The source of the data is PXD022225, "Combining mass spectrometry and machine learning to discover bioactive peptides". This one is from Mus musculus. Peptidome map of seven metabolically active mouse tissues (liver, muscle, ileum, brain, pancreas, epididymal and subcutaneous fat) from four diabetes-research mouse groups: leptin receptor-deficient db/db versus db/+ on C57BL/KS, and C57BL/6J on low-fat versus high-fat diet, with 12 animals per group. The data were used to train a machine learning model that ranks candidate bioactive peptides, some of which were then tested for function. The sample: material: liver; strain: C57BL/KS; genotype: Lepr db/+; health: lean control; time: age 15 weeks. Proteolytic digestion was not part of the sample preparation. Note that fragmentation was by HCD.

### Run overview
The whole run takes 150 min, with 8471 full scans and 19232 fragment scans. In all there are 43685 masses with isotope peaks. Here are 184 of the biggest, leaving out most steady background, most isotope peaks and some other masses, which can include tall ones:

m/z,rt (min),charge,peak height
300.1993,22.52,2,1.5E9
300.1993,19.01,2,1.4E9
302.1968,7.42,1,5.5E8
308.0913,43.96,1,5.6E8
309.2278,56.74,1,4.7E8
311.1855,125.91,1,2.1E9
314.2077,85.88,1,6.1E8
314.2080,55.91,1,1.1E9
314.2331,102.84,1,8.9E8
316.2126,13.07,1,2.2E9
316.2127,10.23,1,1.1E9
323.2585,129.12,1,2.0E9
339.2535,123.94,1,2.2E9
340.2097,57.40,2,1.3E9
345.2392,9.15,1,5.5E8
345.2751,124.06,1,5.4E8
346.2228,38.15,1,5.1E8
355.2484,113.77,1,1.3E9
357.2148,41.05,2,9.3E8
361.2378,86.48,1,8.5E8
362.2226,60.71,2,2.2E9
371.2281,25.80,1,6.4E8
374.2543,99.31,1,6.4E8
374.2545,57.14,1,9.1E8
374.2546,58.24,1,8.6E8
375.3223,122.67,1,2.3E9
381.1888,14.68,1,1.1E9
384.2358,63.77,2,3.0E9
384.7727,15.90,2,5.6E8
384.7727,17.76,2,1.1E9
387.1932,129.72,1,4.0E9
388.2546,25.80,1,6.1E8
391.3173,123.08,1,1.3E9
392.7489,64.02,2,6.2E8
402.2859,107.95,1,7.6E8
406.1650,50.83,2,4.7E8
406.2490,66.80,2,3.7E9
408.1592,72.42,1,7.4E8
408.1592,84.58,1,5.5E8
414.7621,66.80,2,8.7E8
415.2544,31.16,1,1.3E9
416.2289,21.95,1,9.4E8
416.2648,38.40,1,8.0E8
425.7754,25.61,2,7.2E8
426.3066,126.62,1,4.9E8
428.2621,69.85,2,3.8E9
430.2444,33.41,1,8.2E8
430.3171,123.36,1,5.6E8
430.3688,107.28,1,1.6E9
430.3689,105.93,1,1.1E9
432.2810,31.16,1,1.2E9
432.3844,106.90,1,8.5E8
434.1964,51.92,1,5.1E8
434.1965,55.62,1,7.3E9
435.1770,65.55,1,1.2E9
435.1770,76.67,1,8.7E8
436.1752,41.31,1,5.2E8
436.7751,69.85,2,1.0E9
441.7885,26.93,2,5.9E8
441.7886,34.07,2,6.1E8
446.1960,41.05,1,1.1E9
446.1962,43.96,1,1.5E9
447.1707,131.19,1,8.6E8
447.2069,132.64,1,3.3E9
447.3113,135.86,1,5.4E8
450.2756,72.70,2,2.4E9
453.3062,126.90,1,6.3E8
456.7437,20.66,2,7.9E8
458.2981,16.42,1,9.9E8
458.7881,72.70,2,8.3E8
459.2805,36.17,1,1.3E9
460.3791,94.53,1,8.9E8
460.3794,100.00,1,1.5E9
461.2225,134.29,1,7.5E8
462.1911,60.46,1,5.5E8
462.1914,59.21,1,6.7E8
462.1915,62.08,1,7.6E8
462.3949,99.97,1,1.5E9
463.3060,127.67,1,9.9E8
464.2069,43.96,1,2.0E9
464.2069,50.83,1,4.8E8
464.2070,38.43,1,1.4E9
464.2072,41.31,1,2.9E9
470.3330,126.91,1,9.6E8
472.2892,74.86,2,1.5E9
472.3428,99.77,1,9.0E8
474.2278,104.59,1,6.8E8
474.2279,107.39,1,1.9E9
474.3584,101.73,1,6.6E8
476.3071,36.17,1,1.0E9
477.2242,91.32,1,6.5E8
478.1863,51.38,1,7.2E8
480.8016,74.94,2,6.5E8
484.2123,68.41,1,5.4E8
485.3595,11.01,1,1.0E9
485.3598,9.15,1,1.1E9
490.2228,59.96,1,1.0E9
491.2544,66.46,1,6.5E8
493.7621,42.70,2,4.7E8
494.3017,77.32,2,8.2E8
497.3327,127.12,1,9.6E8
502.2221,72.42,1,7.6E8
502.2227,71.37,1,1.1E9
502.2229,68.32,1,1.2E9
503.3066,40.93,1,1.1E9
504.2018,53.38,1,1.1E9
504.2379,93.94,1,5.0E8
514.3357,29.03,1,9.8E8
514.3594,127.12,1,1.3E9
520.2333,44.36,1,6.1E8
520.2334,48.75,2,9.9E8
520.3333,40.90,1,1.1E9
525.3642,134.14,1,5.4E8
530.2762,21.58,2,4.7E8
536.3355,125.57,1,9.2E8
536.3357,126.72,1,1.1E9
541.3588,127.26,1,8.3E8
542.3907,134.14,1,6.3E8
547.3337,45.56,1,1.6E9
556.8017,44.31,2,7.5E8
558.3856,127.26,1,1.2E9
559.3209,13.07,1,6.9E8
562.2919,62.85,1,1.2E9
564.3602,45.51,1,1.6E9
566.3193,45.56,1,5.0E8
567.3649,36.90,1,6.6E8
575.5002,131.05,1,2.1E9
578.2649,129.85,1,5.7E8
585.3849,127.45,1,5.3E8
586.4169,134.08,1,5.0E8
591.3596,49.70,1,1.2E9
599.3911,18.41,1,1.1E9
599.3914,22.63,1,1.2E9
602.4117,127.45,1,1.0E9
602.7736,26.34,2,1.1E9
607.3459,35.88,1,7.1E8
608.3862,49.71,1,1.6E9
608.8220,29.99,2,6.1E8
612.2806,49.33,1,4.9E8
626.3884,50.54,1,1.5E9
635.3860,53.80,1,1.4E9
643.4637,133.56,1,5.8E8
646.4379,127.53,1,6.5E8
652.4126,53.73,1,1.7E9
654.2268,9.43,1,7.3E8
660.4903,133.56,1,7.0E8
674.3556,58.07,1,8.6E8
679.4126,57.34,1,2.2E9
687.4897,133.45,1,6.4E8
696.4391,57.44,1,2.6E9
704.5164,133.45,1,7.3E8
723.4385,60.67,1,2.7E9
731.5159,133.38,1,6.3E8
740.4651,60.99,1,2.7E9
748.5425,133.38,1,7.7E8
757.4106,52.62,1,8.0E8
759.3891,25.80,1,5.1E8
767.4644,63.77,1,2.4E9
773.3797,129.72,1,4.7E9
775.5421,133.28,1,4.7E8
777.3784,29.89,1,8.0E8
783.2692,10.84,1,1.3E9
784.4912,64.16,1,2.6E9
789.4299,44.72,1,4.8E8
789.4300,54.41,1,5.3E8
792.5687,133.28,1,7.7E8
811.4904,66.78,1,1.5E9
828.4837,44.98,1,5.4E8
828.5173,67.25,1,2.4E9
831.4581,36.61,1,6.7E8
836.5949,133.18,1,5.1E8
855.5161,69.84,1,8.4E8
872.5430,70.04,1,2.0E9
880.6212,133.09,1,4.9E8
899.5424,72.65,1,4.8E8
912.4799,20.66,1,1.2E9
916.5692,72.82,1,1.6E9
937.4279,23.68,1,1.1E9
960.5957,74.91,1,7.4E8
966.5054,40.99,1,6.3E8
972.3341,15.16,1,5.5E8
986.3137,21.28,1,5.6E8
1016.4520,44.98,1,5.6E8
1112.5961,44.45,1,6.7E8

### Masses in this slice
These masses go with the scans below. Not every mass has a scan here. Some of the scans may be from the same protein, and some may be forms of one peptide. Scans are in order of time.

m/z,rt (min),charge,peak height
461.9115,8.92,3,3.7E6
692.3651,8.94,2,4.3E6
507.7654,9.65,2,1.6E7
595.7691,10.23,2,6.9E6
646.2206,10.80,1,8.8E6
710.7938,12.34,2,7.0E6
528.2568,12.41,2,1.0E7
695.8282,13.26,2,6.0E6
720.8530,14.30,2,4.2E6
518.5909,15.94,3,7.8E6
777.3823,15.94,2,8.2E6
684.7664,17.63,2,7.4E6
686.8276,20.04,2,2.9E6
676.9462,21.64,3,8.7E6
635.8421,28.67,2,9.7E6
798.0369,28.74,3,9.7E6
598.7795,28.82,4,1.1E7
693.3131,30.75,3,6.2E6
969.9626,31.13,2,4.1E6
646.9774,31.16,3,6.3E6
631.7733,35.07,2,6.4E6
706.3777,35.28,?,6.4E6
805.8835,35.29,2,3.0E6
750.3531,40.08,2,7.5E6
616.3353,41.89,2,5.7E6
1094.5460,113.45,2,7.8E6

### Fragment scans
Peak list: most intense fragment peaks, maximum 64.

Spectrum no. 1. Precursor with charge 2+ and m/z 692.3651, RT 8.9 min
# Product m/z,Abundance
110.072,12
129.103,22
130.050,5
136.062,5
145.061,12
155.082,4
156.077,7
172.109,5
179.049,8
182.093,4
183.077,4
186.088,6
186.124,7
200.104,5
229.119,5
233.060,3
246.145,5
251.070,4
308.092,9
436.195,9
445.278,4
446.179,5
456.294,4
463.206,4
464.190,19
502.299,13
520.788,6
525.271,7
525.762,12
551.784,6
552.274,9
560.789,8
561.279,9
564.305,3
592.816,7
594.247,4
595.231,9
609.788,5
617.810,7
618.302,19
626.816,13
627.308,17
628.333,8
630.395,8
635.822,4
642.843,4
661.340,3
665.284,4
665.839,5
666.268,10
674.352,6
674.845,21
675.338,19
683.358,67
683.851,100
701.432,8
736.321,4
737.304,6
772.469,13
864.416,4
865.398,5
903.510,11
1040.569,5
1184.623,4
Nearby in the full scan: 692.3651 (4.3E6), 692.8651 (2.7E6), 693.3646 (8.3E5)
Leading candidate: QAGSHMAAKGKANL 0.99
Fragment matches: [(110.072, "imm. H"), (145.061, "internal GS"), (172.109, "a2+"), (182.093, "b2-H2O+"), (183.077, "b2-NH3+"), (186.088, "internal AN"), (186.124, "internal KG"), (200.104, "b2+"), (229.119, "y2-NH3+"), (246.145, "y2+"), (445.278, "y4+"), (463.206, "b5-H2O+"), (464.190, "b5-NH3+"), (502.299, "y5+"), (520.788, "y10++"), (525.271, "b11-H2O++"), (525.762, "b11-NH3++"), (560.789, "b12-H2O++"), (561.279, "b12-NH3++"), (564.305, "y11++"), (592.816, "y12++"), (594.247, "b6-H2O+"), (595.231, "b6-NH3+"), (617.810, "b13-H2O++"), (618.302, "b13-NH3++"), (626.816, "b13++"), (628.333, "y13++"), (630.395, "y6+"), (665.284, "b7-H2O+"), (666.268, "b7-NH3+"), (683.358, "prec-H2O++"), (683.851, "prec-NH3++"), (701.432, "y7+"), (736.321, "b8-H2O+"), (737.304, "b8-NH3+"), (772.469, "y8+"), (864.416, "b9-H2O+"), (865.398, "b9-NH3+"), (903.510, "y9+"), (1040.569, "y10+"), (1184.623, "y12+")]

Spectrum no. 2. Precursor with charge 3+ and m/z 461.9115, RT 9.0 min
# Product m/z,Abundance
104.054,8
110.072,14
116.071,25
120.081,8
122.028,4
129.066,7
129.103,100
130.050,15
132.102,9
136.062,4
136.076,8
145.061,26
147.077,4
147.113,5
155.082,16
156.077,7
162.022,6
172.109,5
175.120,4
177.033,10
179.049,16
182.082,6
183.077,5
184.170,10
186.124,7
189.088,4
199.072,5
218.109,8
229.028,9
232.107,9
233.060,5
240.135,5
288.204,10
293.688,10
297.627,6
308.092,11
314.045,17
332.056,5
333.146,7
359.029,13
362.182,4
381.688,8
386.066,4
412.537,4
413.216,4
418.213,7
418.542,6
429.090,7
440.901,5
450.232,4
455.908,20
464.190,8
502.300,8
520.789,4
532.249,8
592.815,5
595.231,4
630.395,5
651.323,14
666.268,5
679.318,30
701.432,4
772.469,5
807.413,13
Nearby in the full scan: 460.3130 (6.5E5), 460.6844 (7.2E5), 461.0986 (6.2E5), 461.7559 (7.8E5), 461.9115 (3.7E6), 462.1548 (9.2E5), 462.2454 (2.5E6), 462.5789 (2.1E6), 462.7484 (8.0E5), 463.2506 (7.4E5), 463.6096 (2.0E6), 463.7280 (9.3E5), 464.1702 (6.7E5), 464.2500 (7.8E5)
The same neutral mass as scan 1, at another charge and at about the same time. The peaks in common include scan 1's y5+, y6+, y7+, y8+, y10++ and y12++.
Leading candidate: QAGSHMAAKGKANL 0.99
Fragment matches: [(104.054, "imm. M"), (110.072, "imm. H"), (132.102, "y1+"), (172.109, "a2+"), (183.077, "b2-NH3+"), (232.107, "b5-H2O++"), (297.627, "b6-H2O++"), (333.146, "b7-H2O++"), (455.908, "prec-H2O+++"), (464.190, "b5-NH3+"), (502.300, "y5+"), (520.789, "y10++"), (592.815, "y12++"), (595.231, "b6-NH3+"), (630.395, "y6+"), (666.268, "b7-NH3+"), (701.432, "y7+"), (772.469, "y8+")]

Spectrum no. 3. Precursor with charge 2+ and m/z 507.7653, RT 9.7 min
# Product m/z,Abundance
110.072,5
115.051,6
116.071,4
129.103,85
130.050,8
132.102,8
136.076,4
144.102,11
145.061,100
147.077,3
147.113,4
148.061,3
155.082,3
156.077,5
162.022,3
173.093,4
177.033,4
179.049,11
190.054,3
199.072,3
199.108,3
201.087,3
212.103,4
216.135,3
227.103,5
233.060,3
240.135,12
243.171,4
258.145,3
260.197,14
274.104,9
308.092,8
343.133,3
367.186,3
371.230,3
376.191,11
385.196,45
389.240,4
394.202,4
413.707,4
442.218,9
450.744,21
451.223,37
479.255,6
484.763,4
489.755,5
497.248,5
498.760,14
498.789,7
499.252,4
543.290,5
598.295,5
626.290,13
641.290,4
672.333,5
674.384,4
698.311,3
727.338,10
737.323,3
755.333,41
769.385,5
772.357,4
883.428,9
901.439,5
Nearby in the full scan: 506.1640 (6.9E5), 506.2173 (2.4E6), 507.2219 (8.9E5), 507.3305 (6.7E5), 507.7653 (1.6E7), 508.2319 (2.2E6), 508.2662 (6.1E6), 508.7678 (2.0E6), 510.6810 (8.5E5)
Leading candidate: GGPEREEKL 0.99
Fragment matches: [(115.051, "b2+"), (132.102, "y1+"), (212.103, "b3+"), (243.171, "y2-NH3+"), (260.197, "y2+"), (371.230, "y3-H2O+"), (389.240, "y3+"), (442.218, "b8++"), (450.744, "y7++"), (479.255, "y8++"), (497.248, "b5+"), (498.760, "prec-H2O++"), (499.252, "prec-NH3++"), (543.290, "internal REEK"), (598.295, "a6+"), (626.290, "b6+"), (641.290, "internal PEREE"), (674.384, "y5+"), (727.338, "a7+"), (737.323, "b7-H2O+"), (755.333, "b7+"), (769.385, "internal PEREEK"), (883.428, "b8+")]

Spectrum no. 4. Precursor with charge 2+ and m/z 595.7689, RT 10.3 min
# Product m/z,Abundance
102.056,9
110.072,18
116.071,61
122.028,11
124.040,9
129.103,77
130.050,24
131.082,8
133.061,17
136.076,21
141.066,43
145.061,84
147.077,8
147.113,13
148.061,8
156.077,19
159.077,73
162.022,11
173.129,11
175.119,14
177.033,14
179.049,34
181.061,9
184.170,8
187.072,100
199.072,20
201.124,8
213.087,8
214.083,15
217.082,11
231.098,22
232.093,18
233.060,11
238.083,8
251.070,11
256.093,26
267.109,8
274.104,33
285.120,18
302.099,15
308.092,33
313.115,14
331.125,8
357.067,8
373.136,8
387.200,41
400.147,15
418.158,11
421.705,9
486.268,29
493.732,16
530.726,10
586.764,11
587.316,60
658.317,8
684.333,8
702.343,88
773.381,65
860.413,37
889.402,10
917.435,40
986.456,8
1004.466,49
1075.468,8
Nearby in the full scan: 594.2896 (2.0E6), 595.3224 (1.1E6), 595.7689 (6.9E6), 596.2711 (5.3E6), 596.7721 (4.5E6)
Leading candidate: GESGSADTVRDP 0.99
Fragment matches: [(102.056, "imm. E"), (116.071, "y1+"), (145.061, "internal SG"), (159.077, "a2+"), (173.129, "internal TV-CO"), (187.072, "b2+"), (199.072, "internal ES-H2O"), (201.124, "internal TV"), (213.087, "y2-H2O+"), (214.083, "internal SGS-H2O"), (217.082, "internal ES"), (231.098, "y2+"), (232.093, "internal SGS"), (256.093, "b3-H2O+"), (274.104, "b3+"), (313.115, "b4-H2O+"), (331.125, "b4+"), (387.200, "y3+"), (400.147, "b5-H2O+"), (418.158, "b5+"), (421.705, "y8-H2O++"), (486.268, "y4+"), (493.732, "y10-H2O++"), (586.764, "prec-H2O++"), (587.316, "y5+"), (684.333, "y6-H2O+"), (702.343, "y6+"), (773.381, "y7+"), (860.413, "y8+"), (917.435, "y9+"), (986.456, "y10-H2O+"), (1004.466, "y10+"), (1075.468, "b11+")]

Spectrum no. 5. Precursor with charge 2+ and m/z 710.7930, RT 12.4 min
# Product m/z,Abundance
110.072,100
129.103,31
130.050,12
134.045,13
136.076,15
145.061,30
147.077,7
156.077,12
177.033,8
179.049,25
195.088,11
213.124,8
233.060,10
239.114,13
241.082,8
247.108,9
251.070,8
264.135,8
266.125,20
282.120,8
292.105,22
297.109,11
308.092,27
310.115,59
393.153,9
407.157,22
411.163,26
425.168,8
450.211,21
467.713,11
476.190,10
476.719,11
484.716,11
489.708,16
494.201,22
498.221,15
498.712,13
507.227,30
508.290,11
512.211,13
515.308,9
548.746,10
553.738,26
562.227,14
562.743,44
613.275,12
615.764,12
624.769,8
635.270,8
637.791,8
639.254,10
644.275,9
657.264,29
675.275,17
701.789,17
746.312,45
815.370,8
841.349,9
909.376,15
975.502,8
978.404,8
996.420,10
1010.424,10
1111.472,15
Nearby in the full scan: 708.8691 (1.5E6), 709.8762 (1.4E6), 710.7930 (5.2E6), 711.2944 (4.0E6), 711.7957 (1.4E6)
Leading candidate: DGHTTYPSHQYD 0.99
Fragment matches: [(110.072, "imm. H"), (134.045, "y1+"), (136.076, "imm. Y"), (145.061, "a2+"), (195.088, "internal GH"), (239.114, "internal HT"), (266.125, "internal HQ"), (282.120, "a3+"), (292.105, "b3-H2O+"), (297.109, "y2+"), (310.115, "b3+"), (393.153, "b4-H2O+"), (407.157, "y3-H2O+"), (411.163, "b4+"), (425.168, "y3+"), (450.211, "internal PSHQ"), (489.708, "b9-H2O++"), (494.201, "b5-H2O+"), (498.712, "b9++"), (512.211, "b5+"), (553.738, "b10-H2O++"), (562.227, "y4+"), (562.743, "b10++"), (613.275, "internal PSHQY"), (615.764, "y10-H2O++"), (624.769, "y10++"), (635.270, "b11-H2O++"), (644.275, "b11++"), (657.264, "b6-H2O+"), (675.275, "b6+"), (701.789, "prec-H2O++"), (746.312, "y6+"), (841.349, "b8-H2O+"), (909.376, "y7+"), (978.404, "b9-H2O+"), (996.420, "b9+"), (1010.424, "y8+"), (1111.472, "y9+")]

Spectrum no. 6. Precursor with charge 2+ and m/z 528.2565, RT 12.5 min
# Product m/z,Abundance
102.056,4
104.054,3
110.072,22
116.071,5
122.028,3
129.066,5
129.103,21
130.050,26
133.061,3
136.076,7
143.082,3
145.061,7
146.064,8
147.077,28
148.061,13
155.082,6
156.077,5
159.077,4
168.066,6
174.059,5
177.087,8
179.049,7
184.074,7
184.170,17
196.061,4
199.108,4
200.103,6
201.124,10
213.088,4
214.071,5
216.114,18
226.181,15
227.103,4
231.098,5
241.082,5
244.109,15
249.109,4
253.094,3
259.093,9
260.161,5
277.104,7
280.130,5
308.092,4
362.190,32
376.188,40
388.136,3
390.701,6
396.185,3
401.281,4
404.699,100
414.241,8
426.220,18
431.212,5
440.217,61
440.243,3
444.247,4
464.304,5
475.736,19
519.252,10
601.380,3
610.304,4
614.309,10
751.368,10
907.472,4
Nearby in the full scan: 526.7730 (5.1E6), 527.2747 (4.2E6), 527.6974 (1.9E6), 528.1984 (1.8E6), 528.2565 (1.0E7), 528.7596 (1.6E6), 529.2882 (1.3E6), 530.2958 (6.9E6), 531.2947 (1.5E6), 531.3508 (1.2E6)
Leading candidate: (+42.01)-MIRNGHGAAS 0.99
Fragment matches: [(104.054, "imm. M"), (110.072, "imm. H"), (129.066, "internal GA"), (143.082, "internal AA"), (146.064, "a1+"), (159.077, "y2-H2O+"), (174.059, "b1+"), (177.087, "y2+"), (200.103, "internal GAA"), (376.188, "b6++"), (396.185, "b7-NH3++"), (404.699, "b7++"), (426.220, "b3-NH3+"), (431.212, "b8-H2O++"), (440.217, "b8++"), (475.736, "b9++"), (519.252, "prec-H2O++"), (614.309, "b5+"), (751.368, "b6+")]

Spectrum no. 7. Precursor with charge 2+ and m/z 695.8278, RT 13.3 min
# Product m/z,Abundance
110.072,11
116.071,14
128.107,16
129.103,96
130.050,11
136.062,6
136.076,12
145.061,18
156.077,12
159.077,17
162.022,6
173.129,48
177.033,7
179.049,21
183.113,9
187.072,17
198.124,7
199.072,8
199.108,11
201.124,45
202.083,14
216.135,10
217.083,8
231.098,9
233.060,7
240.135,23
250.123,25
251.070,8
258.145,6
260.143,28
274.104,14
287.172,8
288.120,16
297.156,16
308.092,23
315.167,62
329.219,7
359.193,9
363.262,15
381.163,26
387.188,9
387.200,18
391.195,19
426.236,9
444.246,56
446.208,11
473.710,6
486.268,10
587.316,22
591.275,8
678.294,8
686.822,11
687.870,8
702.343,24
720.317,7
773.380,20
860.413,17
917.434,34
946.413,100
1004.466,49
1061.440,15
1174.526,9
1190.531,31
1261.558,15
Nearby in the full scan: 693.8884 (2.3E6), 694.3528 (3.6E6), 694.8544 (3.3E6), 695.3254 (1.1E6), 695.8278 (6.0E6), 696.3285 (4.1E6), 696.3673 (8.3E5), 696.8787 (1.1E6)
Against scan 4, the neutral mass is about 200.12 Da heavier. The peaks in common include that scan's y2+, y3+, y4+, y5+, y6+, y7+, y8+ and y9+. Shifted by that mass: that scan's b2+ to 387.188 (b4+ here).
Leading candidate: VTGESGSADTVRDP 0.99
Fragment matches: [(116.071, "y1+"), (173.129, "a2+"), (183.113, "b2-H2O+"), (201.124, "b2+"), (231.098, "y2+"), (240.135, "b3-H2O+"), (258.145, "b3+"), (274.104, "internal GES"), (288.120, "internal TGE"), (359.193, "a4+"), (387.188, "b4+"), (387.200, "y3+"), (486.268, "y4+"), (587.316, "y5+"), (686.822, "prec-H2O++"), (702.343, "y6+"), (773.380, "y7+"), (860.413, "y8+"), (917.434, "y9+"), (1190.531, "y12+")]

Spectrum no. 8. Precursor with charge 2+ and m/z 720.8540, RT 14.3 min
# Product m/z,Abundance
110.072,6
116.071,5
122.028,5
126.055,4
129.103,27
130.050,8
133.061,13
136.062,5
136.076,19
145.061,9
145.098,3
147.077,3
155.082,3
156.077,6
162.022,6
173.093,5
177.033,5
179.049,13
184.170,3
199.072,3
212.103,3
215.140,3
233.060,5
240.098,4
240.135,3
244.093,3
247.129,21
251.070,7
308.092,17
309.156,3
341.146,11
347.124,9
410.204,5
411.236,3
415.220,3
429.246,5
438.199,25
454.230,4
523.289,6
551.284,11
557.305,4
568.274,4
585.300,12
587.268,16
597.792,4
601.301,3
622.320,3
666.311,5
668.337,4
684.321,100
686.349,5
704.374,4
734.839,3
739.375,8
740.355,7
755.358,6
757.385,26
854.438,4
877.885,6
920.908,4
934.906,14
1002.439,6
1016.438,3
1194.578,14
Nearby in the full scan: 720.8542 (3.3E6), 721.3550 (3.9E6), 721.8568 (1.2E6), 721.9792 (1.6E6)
Leading candidate: ATKQQEAPPGGEID 0.99
Fragment matches: [(145.098, "a2+"), (155.082, "b2-H2O+"), (173.093, "b2+"), (212.103, "internal PGG"), (244.093, "internal GGE"), (247.129, "y2+"), (309.156, "internal PPGG"), (341.146, "internal PGGE"), (411.236, "b4-H2O+"), (429.246, "b4+"), (438.199, "internal PPGGE"), (454.230, "internal PGGEI"), (551.284, "internal PPGGEI"), (557.305, "b5+"), (587.268, "y6+"), (597.792, "b12++"), (666.311, "y7-H2O+"), (668.337, "b6-H2O+"), (684.321, "y7+"), (686.349, "b6+"), (739.375, "b7-H2O+"), (740.355, "b7-NH3+"), (755.358, "y8+"), (757.385, "b7+"), (854.438, "b8+"), (1194.578, "b12+")]

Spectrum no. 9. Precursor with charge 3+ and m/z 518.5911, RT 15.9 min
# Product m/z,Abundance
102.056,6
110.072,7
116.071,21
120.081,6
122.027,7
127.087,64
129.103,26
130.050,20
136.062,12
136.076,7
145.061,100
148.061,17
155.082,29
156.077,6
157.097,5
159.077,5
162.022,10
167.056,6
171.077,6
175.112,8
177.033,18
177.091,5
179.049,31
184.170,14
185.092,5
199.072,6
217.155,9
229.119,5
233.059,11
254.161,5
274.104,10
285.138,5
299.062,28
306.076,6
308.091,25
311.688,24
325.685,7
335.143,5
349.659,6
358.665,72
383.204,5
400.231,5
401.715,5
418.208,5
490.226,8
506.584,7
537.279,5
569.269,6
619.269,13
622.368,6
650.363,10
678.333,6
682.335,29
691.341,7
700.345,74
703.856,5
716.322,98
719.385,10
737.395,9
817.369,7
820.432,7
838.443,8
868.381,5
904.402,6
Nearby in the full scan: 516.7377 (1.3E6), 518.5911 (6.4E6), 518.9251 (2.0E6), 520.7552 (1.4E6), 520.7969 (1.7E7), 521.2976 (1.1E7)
Leading candidate: GPPRELSTPERGEE 0.99
Fragment matches: [(102.056, "imm. E"), (127.087, "a2+"), (130.050, "y1-H2O+"), (148.061, "y1+"), (155.082, "b2+"), (254.161, "internal PR"), (325.685, "b6++"), (349.659, "y6-H2O++"), (358.665, "y6++"), (383.204, "internal PRE"), (490.226, "y4+"), (537.279, "b5+"), (569.269, "internal PERGE"), (619.269, "y5+"), (622.368, "a6+"), (650.363, "b6+"), (691.341, "y12-H2O++"), (700.345, "y12++"), (703.856, "b13++"), (716.322, "y6+"), (719.385, "b7-H2O+"), (737.395, "b7+"), (817.369, "y7+"), (820.432, "b8-H2O+"), (838.443, "b8+"), (904.402, "y8+")]

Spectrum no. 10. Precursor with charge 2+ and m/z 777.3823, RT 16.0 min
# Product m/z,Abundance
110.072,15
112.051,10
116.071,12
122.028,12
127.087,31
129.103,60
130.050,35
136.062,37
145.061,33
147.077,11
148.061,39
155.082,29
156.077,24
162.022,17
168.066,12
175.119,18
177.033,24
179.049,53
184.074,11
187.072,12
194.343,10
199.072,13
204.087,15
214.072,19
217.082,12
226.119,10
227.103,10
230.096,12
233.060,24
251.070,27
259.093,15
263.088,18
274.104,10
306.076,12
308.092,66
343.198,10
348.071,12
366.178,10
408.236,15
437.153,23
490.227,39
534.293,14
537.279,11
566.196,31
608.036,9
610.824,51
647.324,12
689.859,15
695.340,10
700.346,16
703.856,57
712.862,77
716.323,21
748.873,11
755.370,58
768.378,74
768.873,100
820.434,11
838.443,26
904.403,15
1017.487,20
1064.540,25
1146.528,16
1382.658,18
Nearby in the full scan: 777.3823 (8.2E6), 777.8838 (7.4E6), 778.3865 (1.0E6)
Same neutral mass as scan 9, in a different charge state and at about the same time. Recurring here: scan 9's b5+, b8+, b13++, y1+, y4+, y6+, y8+ and y12++.
Leading candidate: GPPRELSTPERGEE 0.99
Fragment matches: [(127.087, "a2+"), (130.050, "y1-H2O+"), (148.061, "y1+"), (155.082, "b2+"), (187.072, "internal GE"), (227.103, "internal PE"), (259.093, "y2-H2O+"), (408.236, "b4+"), (490.227, "y4+"), (537.279, "b5+"), (610.824, "b11++"), (695.340, "b13-NH3++"), (700.346, "y12++"), (703.856, "b13++"), (716.323, "y6+"), (748.873, "y13++"), (768.378, "prec-H2O++"), (768.873, "prec-NH3++"), (820.434, "b8-H2O+"), (838.443, "b8+"), (904.403, "y8+"), (1017.487, "y9+"), (1064.540, "b10+"), (1146.528, "y10+"), (1382.658, "y12-NH3+")]

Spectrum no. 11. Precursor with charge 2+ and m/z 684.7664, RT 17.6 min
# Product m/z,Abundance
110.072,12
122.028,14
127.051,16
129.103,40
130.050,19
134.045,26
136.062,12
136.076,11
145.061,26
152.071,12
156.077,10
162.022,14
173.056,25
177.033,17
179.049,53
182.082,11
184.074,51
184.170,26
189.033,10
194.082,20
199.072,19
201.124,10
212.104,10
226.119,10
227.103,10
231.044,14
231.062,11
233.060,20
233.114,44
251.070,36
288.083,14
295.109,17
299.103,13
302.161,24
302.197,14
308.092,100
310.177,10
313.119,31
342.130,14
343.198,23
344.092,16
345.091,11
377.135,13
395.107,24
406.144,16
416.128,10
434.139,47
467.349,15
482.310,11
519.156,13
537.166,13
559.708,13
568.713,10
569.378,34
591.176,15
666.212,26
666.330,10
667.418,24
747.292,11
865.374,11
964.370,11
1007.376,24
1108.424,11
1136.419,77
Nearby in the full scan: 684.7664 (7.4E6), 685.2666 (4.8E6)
Leading candidate: GDDDTSRMEEVD 0.99
Fragment matches: [(134.045, "y1+"), (145.061, "a2+"), (173.056, "b2+"), (233.114, "y2+"), (288.083, "b3+"), (559.708, "b10-H2O++"), (568.713, "b10++"), (747.292, "b7+"), (865.374, "y7+"), (1007.376, "b9+"), (1108.424, "a10+"), (1136.419, "b10+")]

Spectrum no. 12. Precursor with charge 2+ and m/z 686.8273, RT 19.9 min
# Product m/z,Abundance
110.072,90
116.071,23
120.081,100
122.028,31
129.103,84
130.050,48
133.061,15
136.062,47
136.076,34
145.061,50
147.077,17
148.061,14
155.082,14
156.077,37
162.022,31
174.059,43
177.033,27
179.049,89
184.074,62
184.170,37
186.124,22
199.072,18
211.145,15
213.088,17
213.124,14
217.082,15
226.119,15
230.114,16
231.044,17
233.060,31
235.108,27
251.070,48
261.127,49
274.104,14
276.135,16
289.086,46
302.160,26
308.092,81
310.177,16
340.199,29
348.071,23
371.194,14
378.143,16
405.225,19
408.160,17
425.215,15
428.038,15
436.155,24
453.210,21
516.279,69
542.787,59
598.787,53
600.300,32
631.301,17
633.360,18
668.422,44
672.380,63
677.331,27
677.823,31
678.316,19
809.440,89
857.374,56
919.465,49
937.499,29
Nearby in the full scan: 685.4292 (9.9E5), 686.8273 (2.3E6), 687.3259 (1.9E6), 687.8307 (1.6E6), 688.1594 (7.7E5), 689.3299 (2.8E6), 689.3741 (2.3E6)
Leading candidate: (+42.01)-MDFQHRPGGKTG 0.99
Fragment matches: [(110.072, "imm. H"), (120.081, "imm. F"), (174.059, "b1+"), (289.086, "b2+"), (340.199, "internal PGGK"), (405.225, "y8++"), (408.160, "a3+"), (436.155, "b3+"), (516.279, "y6+"), (542.787, "y10++"), (598.787, "b10++"), (600.300, "y11++"), (672.380, "y7+"), (677.823, "prec-H2O++"), (678.316, "prec-NH3++"), (809.440, "y8+"), (857.374, "b6+"), (937.499, "y9+")]

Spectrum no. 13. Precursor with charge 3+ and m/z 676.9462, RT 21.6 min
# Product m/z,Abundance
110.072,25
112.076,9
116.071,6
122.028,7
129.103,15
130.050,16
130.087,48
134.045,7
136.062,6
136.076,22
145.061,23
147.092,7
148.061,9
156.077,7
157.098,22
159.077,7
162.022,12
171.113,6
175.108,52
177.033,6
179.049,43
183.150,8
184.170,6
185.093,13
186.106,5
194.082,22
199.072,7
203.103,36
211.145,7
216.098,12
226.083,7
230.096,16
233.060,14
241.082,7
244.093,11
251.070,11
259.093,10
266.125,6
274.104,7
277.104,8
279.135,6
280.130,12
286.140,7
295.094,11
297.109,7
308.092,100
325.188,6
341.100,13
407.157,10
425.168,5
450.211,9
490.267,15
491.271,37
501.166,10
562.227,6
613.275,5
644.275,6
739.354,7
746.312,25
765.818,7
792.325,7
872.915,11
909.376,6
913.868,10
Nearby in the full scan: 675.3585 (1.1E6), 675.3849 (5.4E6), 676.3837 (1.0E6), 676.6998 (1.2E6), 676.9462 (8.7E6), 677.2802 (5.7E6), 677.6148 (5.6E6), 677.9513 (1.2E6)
Compared with scan 5, this peptide measures about 608.25 Da heavier. The peaks in common include that scan's y1+, y2+, y3+, y4+, y6+ and y7+.
Leading candidate: TTNEYDGHTTYPSHQYD 0.99
Fragment matches: [(110.072, "imm. H"), (134.045, "y1+"), (136.076, "imm. Y"), (175.108, "a2+"), (185.093, "b2-H2O+"), (203.103, "b2+"), (297.109, "y2+"), (407.157, "y3-H2O+"), (425.168, "y3+"), (450.211, "internal PSHQ"), (562.227, "y4+"), (613.275, "internal PSHQY"), (644.275, "y11-H2O++"), (746.312, "y6+"), (792.325, "y13++"), (909.376, "y7+"), (913.868, "y15++")]

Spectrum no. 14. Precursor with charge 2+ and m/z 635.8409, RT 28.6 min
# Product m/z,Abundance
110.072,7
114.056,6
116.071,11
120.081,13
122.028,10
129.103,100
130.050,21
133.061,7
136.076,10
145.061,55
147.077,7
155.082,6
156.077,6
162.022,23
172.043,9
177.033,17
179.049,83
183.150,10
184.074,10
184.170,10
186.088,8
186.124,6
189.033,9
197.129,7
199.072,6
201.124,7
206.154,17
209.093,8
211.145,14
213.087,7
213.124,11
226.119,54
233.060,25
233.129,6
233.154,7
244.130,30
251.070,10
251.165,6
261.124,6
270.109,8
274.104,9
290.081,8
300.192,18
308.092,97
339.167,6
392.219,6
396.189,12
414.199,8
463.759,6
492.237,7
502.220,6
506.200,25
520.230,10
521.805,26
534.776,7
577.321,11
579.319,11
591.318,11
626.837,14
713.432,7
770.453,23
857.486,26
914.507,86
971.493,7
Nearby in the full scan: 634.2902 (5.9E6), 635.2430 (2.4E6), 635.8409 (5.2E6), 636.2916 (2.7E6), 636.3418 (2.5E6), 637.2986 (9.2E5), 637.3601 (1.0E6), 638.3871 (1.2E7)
Leading candidate: (+42.01)-ADKGSGGSRLPLA 0.99
Fragment matches: [(114.056, "b1+"), (300.192, "y3+"), (339.167, "b3-H2O+"), (396.189, "b4-H2O+"), (414.199, "b4+"), (521.805, "y11++"), (534.776, "b11++"), (579.319, "y12++"), (591.318, "b12++"), (626.837, "prec-H2O++"), (713.432, "y7+"), (770.453, "y8+"), (857.486, "y9+"), (914.507, "y10+"), (971.493, "b10+")]

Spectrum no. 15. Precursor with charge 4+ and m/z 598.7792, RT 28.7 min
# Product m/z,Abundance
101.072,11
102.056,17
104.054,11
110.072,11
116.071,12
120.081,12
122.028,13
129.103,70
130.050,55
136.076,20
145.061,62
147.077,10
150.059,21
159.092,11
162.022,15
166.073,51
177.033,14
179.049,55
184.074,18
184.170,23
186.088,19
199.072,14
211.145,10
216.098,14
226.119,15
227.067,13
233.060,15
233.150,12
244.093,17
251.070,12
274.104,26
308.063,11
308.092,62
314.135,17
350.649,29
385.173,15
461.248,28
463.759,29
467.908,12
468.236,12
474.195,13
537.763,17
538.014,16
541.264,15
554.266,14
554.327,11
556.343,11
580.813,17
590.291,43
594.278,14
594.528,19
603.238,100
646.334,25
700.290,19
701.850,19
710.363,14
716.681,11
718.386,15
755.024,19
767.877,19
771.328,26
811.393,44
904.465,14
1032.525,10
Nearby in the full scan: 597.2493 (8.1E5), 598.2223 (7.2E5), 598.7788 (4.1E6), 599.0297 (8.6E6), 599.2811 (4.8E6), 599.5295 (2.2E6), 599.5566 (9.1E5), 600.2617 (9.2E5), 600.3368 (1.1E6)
Leading candidate: (+42.01)-SDSRDPASDQMKQWKEQRAS 0.99
Fragment matches: [(101.072, "imm. Q"), (102.056, "a1+"), (104.054, "imm. M"), (130.050, "b1+"), (159.092, "imm. W"), (216.098, "internal DQ-CO"), (227.067, "b2-H2O+"), (244.093, "internal DQ"), (274.104, "internal ASD"), (350.649, "b6++"), (461.248, "y4+"), (474.195, "internal DSRD"), (537.763, "y18++++"), (538.014, "y18++++ 13C"), (541.264, "y13+++"), (580.813, "y9++"), (590.291, "y5+"), (594.278, "prec-H2O++++"), (594.528, "prec-NH3++++"), (603.238, "b5+"), (646.334, "y10++"), (700.290, "b6+"), (701.850, "y11-NH3++"), (710.363, "y11++"), (716.681, "y18+++"), (718.386, "y6+"), (755.024, "y19+++"), (767.877, "y12++"), (771.328, "b7+"), (811.393, "y13++"), (904.465, "y7+"), (1032.525, "y8+")]

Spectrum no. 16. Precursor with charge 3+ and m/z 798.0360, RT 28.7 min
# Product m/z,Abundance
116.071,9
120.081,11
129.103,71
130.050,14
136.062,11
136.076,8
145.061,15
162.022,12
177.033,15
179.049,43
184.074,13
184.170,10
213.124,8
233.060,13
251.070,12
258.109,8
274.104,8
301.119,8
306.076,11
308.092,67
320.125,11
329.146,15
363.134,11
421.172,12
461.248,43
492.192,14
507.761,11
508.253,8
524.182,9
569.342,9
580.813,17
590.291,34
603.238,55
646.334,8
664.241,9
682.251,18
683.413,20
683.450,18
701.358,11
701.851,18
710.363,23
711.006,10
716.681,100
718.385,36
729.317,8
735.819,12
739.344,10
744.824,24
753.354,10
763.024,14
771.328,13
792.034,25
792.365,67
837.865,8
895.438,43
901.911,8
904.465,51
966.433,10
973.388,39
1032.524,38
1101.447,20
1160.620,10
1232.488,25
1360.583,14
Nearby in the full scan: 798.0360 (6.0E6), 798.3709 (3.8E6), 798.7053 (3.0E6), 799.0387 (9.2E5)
Same neutral mass as scan 15, in a different charge state and at about the same time. Recurring here: that scan's y5+, y6+, y7+, y8+, y9++, y10++, y11++ and y18+++.
Leading candidate: (+42.01)-SDSRDPASDQMKQWKEQRAS 0.99
Fragment matches: [(130.050, "b1+"), (258.109, "internal EQ"), (274.104, "internal ASD"), (421.172, "b8-NH3++"), (461.248, "y4+"), (507.761, "y8-H2O++"), (508.253, "y8-NH3++"), (580.813, "y9++"), (590.291, "y5+"), (603.238, "b5+"), (646.334, "y10++"), (701.358, "y6-NH3+"), (701.851, "y11-NH3++"), (710.363, "y11++"), (716.681, "y18+++"), (718.385, "y6+"), (735.819, "b13-H2O++"), (744.824, "b13++"), (771.328, "b7+"), (792.034, "prec-H2O+++"), (792.365, "prec-NH3+++"), (837.865, "b14++"), (895.438, "y15++"), (901.911, "b15++"), (904.465, "y7+"), (966.433, "b16++"), (973.388, "b9+"), (1032.524, "y8+"), (1101.447, "b10+"), (1160.620, "y9+"), (1232.488, "b11+"), (1360.583, "b12+")]

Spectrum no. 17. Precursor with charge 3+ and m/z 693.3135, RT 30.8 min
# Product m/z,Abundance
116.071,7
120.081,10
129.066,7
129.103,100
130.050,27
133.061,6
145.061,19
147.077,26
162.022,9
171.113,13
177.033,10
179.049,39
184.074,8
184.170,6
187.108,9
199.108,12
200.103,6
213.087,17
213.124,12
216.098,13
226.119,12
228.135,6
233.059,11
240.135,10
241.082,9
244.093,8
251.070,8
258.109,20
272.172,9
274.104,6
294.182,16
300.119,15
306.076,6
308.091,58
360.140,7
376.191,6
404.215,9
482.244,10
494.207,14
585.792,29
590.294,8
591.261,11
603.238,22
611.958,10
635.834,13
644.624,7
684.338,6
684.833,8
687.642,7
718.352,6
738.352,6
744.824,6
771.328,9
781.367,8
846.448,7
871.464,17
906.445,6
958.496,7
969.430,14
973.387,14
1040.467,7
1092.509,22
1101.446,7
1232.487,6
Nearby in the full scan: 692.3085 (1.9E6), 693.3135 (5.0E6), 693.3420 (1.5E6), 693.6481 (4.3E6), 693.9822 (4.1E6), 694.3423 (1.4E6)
Against scan 16, this peptide measures about 314.17 Da lighter. Recurring here: scan 16's b1+, b5+, b7+, b9+, b10+, b11+ and b13++. Shifted by that mass: scan 16's y4+ to 147.077 (y1+ here), y6+ to 404.215 (y3+ here), y7+ to 590.294 (y4+ here), y8+ to 718.352 (y5+ here), y9+ to 846.448 (y6+ here).
Leading candidate: (+42.01)-SDSRDPASDQMKQWKEQ 0.99
Fragment matches: [(129.066, "y1-H2O+"), (130.050, "b1+"), (147.077, "y1+"), (258.109, "y2-H2O+"), (274.104, "internal ASD"), (404.215, "y3+"), (590.294, "y4+"), (603.238, "b5+"), (611.958, "y15+++"), (687.642, "prec-NH3+++"), (718.352, "y5+"), (738.352, "y12++"), (744.824, "b13++"), (771.328, "b7+"), (846.448, "y6+"), (973.387, "b9+"), (1101.446, "b10+"), (1232.487, "b11+")]

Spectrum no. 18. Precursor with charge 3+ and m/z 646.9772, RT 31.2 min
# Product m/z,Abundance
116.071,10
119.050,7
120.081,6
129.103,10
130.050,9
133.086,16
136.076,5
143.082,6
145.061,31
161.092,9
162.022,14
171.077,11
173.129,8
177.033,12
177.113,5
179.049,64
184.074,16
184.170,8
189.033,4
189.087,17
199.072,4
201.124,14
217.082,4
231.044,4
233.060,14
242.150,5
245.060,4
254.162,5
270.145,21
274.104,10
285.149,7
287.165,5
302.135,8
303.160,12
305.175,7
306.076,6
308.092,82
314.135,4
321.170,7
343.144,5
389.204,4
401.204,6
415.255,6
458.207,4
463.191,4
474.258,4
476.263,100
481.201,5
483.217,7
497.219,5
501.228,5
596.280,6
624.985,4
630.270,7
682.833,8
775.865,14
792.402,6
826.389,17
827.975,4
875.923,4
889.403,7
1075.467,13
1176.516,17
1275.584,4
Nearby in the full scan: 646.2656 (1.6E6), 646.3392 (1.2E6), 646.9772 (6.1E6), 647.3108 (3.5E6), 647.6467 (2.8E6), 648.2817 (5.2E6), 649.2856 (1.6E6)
Leading candidate: STVTGESGSADTVRDPRGF 0.90
Fragment matches: [(120.081, "imm. F"), (161.092, "a2+"), (171.077, "b2-H2O+"), (189.087, "b2+"), (270.145, "b3-H2O+"), (274.104, "internal GES"), (389.204, "b4+"), (474.258, "y8++"), (476.263, "y4+"), (682.833, "y13++"), (775.865, "y15++"), (826.389, "y16++"), (875.923, "y17++")]

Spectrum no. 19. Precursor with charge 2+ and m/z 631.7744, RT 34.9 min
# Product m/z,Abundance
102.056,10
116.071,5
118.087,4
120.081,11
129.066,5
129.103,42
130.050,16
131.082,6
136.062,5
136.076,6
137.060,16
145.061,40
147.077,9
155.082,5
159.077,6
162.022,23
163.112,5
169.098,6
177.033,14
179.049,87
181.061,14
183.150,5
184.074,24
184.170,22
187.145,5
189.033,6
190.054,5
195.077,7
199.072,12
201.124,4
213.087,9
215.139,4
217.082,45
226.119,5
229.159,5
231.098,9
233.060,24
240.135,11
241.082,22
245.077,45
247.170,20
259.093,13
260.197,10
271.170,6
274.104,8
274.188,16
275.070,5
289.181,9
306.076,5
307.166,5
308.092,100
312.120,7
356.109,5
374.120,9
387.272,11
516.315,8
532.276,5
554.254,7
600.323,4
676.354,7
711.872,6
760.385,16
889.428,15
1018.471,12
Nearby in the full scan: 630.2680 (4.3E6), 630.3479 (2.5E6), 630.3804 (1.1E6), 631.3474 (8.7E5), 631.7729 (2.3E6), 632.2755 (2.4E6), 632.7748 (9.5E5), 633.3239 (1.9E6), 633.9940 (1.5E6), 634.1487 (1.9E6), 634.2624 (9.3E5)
Leading candidate: DEEEEDEIRV 0.99
Fragment matches: [(102.056, "imm. E"), (118.087, "y1+"), (217.082, "a2+"), (245.077, "b2+"), (274.188, "y2+"), (307.166, "y5-H2O++"), (356.109, "b3-H2O+"), (374.120, "b3+"), (387.272, "y3+"), (516.315, "y4+"), (760.385, "y6+"), (889.428, "y7+"), (1018.471, "y8+")]

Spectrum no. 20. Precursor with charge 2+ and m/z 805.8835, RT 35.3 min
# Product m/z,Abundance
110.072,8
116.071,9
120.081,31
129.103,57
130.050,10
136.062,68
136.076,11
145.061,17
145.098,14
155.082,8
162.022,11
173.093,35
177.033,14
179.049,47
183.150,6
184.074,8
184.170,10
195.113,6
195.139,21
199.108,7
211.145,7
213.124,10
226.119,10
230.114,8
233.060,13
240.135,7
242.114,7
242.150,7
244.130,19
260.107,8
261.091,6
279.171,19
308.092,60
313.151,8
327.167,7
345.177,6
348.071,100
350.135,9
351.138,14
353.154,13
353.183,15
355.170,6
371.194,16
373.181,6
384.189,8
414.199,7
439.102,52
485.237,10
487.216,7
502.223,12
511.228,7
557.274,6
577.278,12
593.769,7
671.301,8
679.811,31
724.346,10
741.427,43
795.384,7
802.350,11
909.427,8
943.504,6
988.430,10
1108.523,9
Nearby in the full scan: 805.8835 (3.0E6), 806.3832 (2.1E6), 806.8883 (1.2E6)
Leading candidate: TAATSAAQNAFKGNQM 0.99
Fragment matches: [(120.081, "imm. F"), (145.098, "a2+"), (155.082, "b2-H2O+"), (173.093, "b2+"), (226.119, "b3-H2O+"), (244.130, "b3+"), (260.107, "y2-H2O+"), (261.091, "y2-NH3+"), (327.167, "b4-H2O+"), (345.177, "b4+"), (414.199, "b5-H2O+"), (485.237, "b6-H2O+"), (577.278, "y5+"), (724.346, "y6+"), (795.384, "y7+"), (909.427, "y8+"), (1108.523, "y10+")]

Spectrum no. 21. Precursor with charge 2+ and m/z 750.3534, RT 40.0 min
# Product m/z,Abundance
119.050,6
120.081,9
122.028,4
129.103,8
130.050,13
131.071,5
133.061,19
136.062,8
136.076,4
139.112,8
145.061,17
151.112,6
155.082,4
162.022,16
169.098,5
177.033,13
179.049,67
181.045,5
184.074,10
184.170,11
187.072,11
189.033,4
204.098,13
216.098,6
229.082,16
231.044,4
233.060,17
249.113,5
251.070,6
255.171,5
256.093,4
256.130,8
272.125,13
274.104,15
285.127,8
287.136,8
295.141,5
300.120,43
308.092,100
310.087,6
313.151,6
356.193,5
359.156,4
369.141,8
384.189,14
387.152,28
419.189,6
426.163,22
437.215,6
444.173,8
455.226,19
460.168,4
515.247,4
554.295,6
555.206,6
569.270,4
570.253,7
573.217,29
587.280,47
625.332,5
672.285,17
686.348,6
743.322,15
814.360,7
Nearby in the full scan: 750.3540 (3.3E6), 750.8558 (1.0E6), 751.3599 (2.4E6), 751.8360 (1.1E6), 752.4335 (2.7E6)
Leading candidate: (+42.01)-ADASGEVAAVPASGAAN 0.99
Fragment matches: [(133.061, "y1+"), (187.072, "y2-NH3+"), (204.098, "y2+"), (216.098, "internal ASG"), (229.082, "b2+"), (256.093, "internal DAS-H2O"), (256.130, "internal PAS"), (272.125, "a3+"), (274.104, "internal DAS"), (287.136, "internal ASGA"), (300.120, "b3+"), (313.151, "internal PASG"), (359.156, "a4+"), (369.141, "b4-H2O+"), (384.189, "internal PASGA"), (387.152, "b4+"), (419.189, "y5+"), (426.163, "b5-H2O+"), (444.173, "b5+"), (455.226, "internal PASGAA"), (555.206, "b6-H2O+"), (569.270, "y7-H2O+"), (570.253, "y7-NH3+"), (573.217, "b6+"), (587.280, "y7+"), (672.285, "b7+"), (686.348, "y8+"), (743.322, "b8+"), (814.360, "b9+")]

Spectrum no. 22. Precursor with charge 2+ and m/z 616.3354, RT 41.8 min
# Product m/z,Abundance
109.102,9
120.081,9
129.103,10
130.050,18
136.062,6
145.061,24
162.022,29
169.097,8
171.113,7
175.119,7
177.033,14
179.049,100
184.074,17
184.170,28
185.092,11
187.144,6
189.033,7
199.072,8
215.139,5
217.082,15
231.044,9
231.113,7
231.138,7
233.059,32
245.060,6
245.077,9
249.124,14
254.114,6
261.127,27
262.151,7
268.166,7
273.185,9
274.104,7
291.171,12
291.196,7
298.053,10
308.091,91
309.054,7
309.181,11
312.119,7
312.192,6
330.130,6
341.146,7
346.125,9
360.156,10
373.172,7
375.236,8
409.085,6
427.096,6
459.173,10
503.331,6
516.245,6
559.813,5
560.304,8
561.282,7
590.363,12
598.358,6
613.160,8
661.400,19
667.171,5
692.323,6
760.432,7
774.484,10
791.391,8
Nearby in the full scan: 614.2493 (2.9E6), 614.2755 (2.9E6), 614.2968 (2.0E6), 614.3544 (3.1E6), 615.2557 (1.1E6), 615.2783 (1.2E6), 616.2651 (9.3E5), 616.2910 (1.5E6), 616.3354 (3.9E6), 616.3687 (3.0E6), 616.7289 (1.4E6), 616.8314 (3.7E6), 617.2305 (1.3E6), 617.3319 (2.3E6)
Leading candidate: (+42.01)-AASSLEQKLSR 0.90
Fragment matches: [(175.119, "y1+"), (185.092, "b2+"), (254.114, "b3-H2O+"), (262.151, "y2+"), (341.146, "b4-H2O+"), (375.236, "y3+"), (503.331, "y4+"), (559.813, "y10++"), (760.432, "y6+")]

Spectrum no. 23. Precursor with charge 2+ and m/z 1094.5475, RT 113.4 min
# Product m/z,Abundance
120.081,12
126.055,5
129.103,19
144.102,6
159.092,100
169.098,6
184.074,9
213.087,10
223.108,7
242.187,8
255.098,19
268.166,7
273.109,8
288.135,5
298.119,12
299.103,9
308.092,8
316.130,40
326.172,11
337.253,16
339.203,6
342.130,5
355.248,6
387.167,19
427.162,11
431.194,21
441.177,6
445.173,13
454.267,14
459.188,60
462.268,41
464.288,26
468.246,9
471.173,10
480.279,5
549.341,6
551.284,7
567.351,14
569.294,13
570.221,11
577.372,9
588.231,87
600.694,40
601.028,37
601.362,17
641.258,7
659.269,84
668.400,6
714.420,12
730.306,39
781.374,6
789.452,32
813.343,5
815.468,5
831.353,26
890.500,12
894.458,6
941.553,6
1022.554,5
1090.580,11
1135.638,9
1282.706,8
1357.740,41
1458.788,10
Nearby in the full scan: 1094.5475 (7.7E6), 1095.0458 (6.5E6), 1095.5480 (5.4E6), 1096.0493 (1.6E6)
Leading candidate: (+42.01)-TEWEAATPAVAETPDIKLFG 0.99
Fragment matches: [(120.081, "imm. F"), (159.092, "imm. W"), (169.098, "internal PA"), (213.087, "internal PD"), (223.108, "y2+"), (242.187, "internal IK"), (255.098, "b2-H2O+"), (268.166, "internal PAV"), (273.109, "b2+"), (288.135, "internal EW-CO"), (298.119, "internal EW-H2O"), (316.130, "internal EW"), (326.172, "internal PDI"), (339.203, "internal PAVA"), (387.167, "internal WEA"), (427.162, "internal EWE-H2O"), (431.194, "a3+"), (441.177, "b3-H2O+"), (445.173, "internal EWE"), (454.267, "internal PDIK"), (459.188, "b3+"), (464.288, "y4+"), (468.246, "internal PAVAE"), (567.351, "internal PDIKL"), (569.294, "internal PAVAET"), (570.221, "b4-H2O+"), (577.372, "y5+"), (588.231, "b4+"), (641.258, "b5-H2O+"), (659.269, "b5+"), (714.420, "internal PDIKLF"), (730.306, "b6+"), (789.452, "y7+"), (813.343, "b7-H2O+"), (831.353, "b7+"), (890.500, "y8+"), (1090.580, "y10+"), (1357.740, "y13+"), (1458.788, "y14+")]

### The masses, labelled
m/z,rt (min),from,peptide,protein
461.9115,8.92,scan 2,QAGSHMAAKGKANL,Cat
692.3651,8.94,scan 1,QAGSHMAAKGKANL,Cat
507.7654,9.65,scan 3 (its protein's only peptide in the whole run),GGPEREEKL,Rbm10 (rests on one peptide)
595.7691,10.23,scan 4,GESGSADTVRDP,Cat
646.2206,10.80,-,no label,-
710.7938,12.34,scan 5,DGHTTYPSHQYD,Blvrb
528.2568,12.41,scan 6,(+42.01)-MIRNGHGAAS,Pcyt2
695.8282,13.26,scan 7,VTGESGSADTVRDP,Cat
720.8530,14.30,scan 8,ATKQQEAPPGGEID,Pcyt2
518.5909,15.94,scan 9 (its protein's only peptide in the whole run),GPPRELSTPERGEE,Tex264 (rests on one peptide)
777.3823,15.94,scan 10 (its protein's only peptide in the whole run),GPPRELSTPERGEE,Tex264 (rests on one peptide)
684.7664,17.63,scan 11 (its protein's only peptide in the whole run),GDDDTSRMEEVD,Hsp90aa1 (rests on one peptide)
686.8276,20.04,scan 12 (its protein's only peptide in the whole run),(+42.01)-MDFQHRPGGKTG,Sf3a2 (rests on one peptide)
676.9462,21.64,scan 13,TTNEYDGHTTYPSHQYD,Blvrb
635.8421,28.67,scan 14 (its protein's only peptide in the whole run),(+42.01)-ADKGSGGSRLPLA,Hspbp1 (rests on one peptide)
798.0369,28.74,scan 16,(+42.01)-SDSRDPASDQMKQWKEQRAS,Cat
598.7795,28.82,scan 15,(+42.01)-SDSRDPASDQMKQWKEQRAS,Cat
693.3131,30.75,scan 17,(+42.01)-SDSRDPASDQMKQWKEQ,Cat
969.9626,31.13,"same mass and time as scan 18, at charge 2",STVTGESGSADTVRDPRGF,Cat
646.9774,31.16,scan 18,STVTGESGSADTVRDPRGF,Cat
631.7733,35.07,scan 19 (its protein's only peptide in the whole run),DEEEEDEIRV,Cdc42ep4 (rests on one peptide)
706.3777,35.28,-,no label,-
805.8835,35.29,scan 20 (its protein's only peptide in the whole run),TAATSAAQNAFKGNQM,Scamp1 (rests on one peptide)
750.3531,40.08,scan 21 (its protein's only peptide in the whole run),(+42.01)-ADASGEVAAVPASGAAN,Cog6 (rests on one peptide)
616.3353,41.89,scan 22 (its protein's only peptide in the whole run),(+42.01)-AASSLEQKLSR,Map2k7 (rests on one peptide)
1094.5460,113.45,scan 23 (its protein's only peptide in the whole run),(+42.01)-TEWEAATPAVAETPDIKLFG,Rps5 (rests on one peptide)

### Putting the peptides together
- Scans 1, 2, 4, 7, 15, 16, 17 and 18: 6 peptides of Catalase (Cat, P24270). These scans cover residues 2-21, 114-132 and 514-527 of its 527 residues.
- Scans 5 and 13: 2 peptides of Flavin reductase (NADPH) (Blvrb, Q923D2). These scans cover residues 190-206 of its 206 residues.
- Scans 6 and 8: 2 peptides of Ethanolamine-phosphate cytidylyltransferase (Pcyt2, Q922E4). These scans cover residues 1-10 and 391-404 of its 404 residues.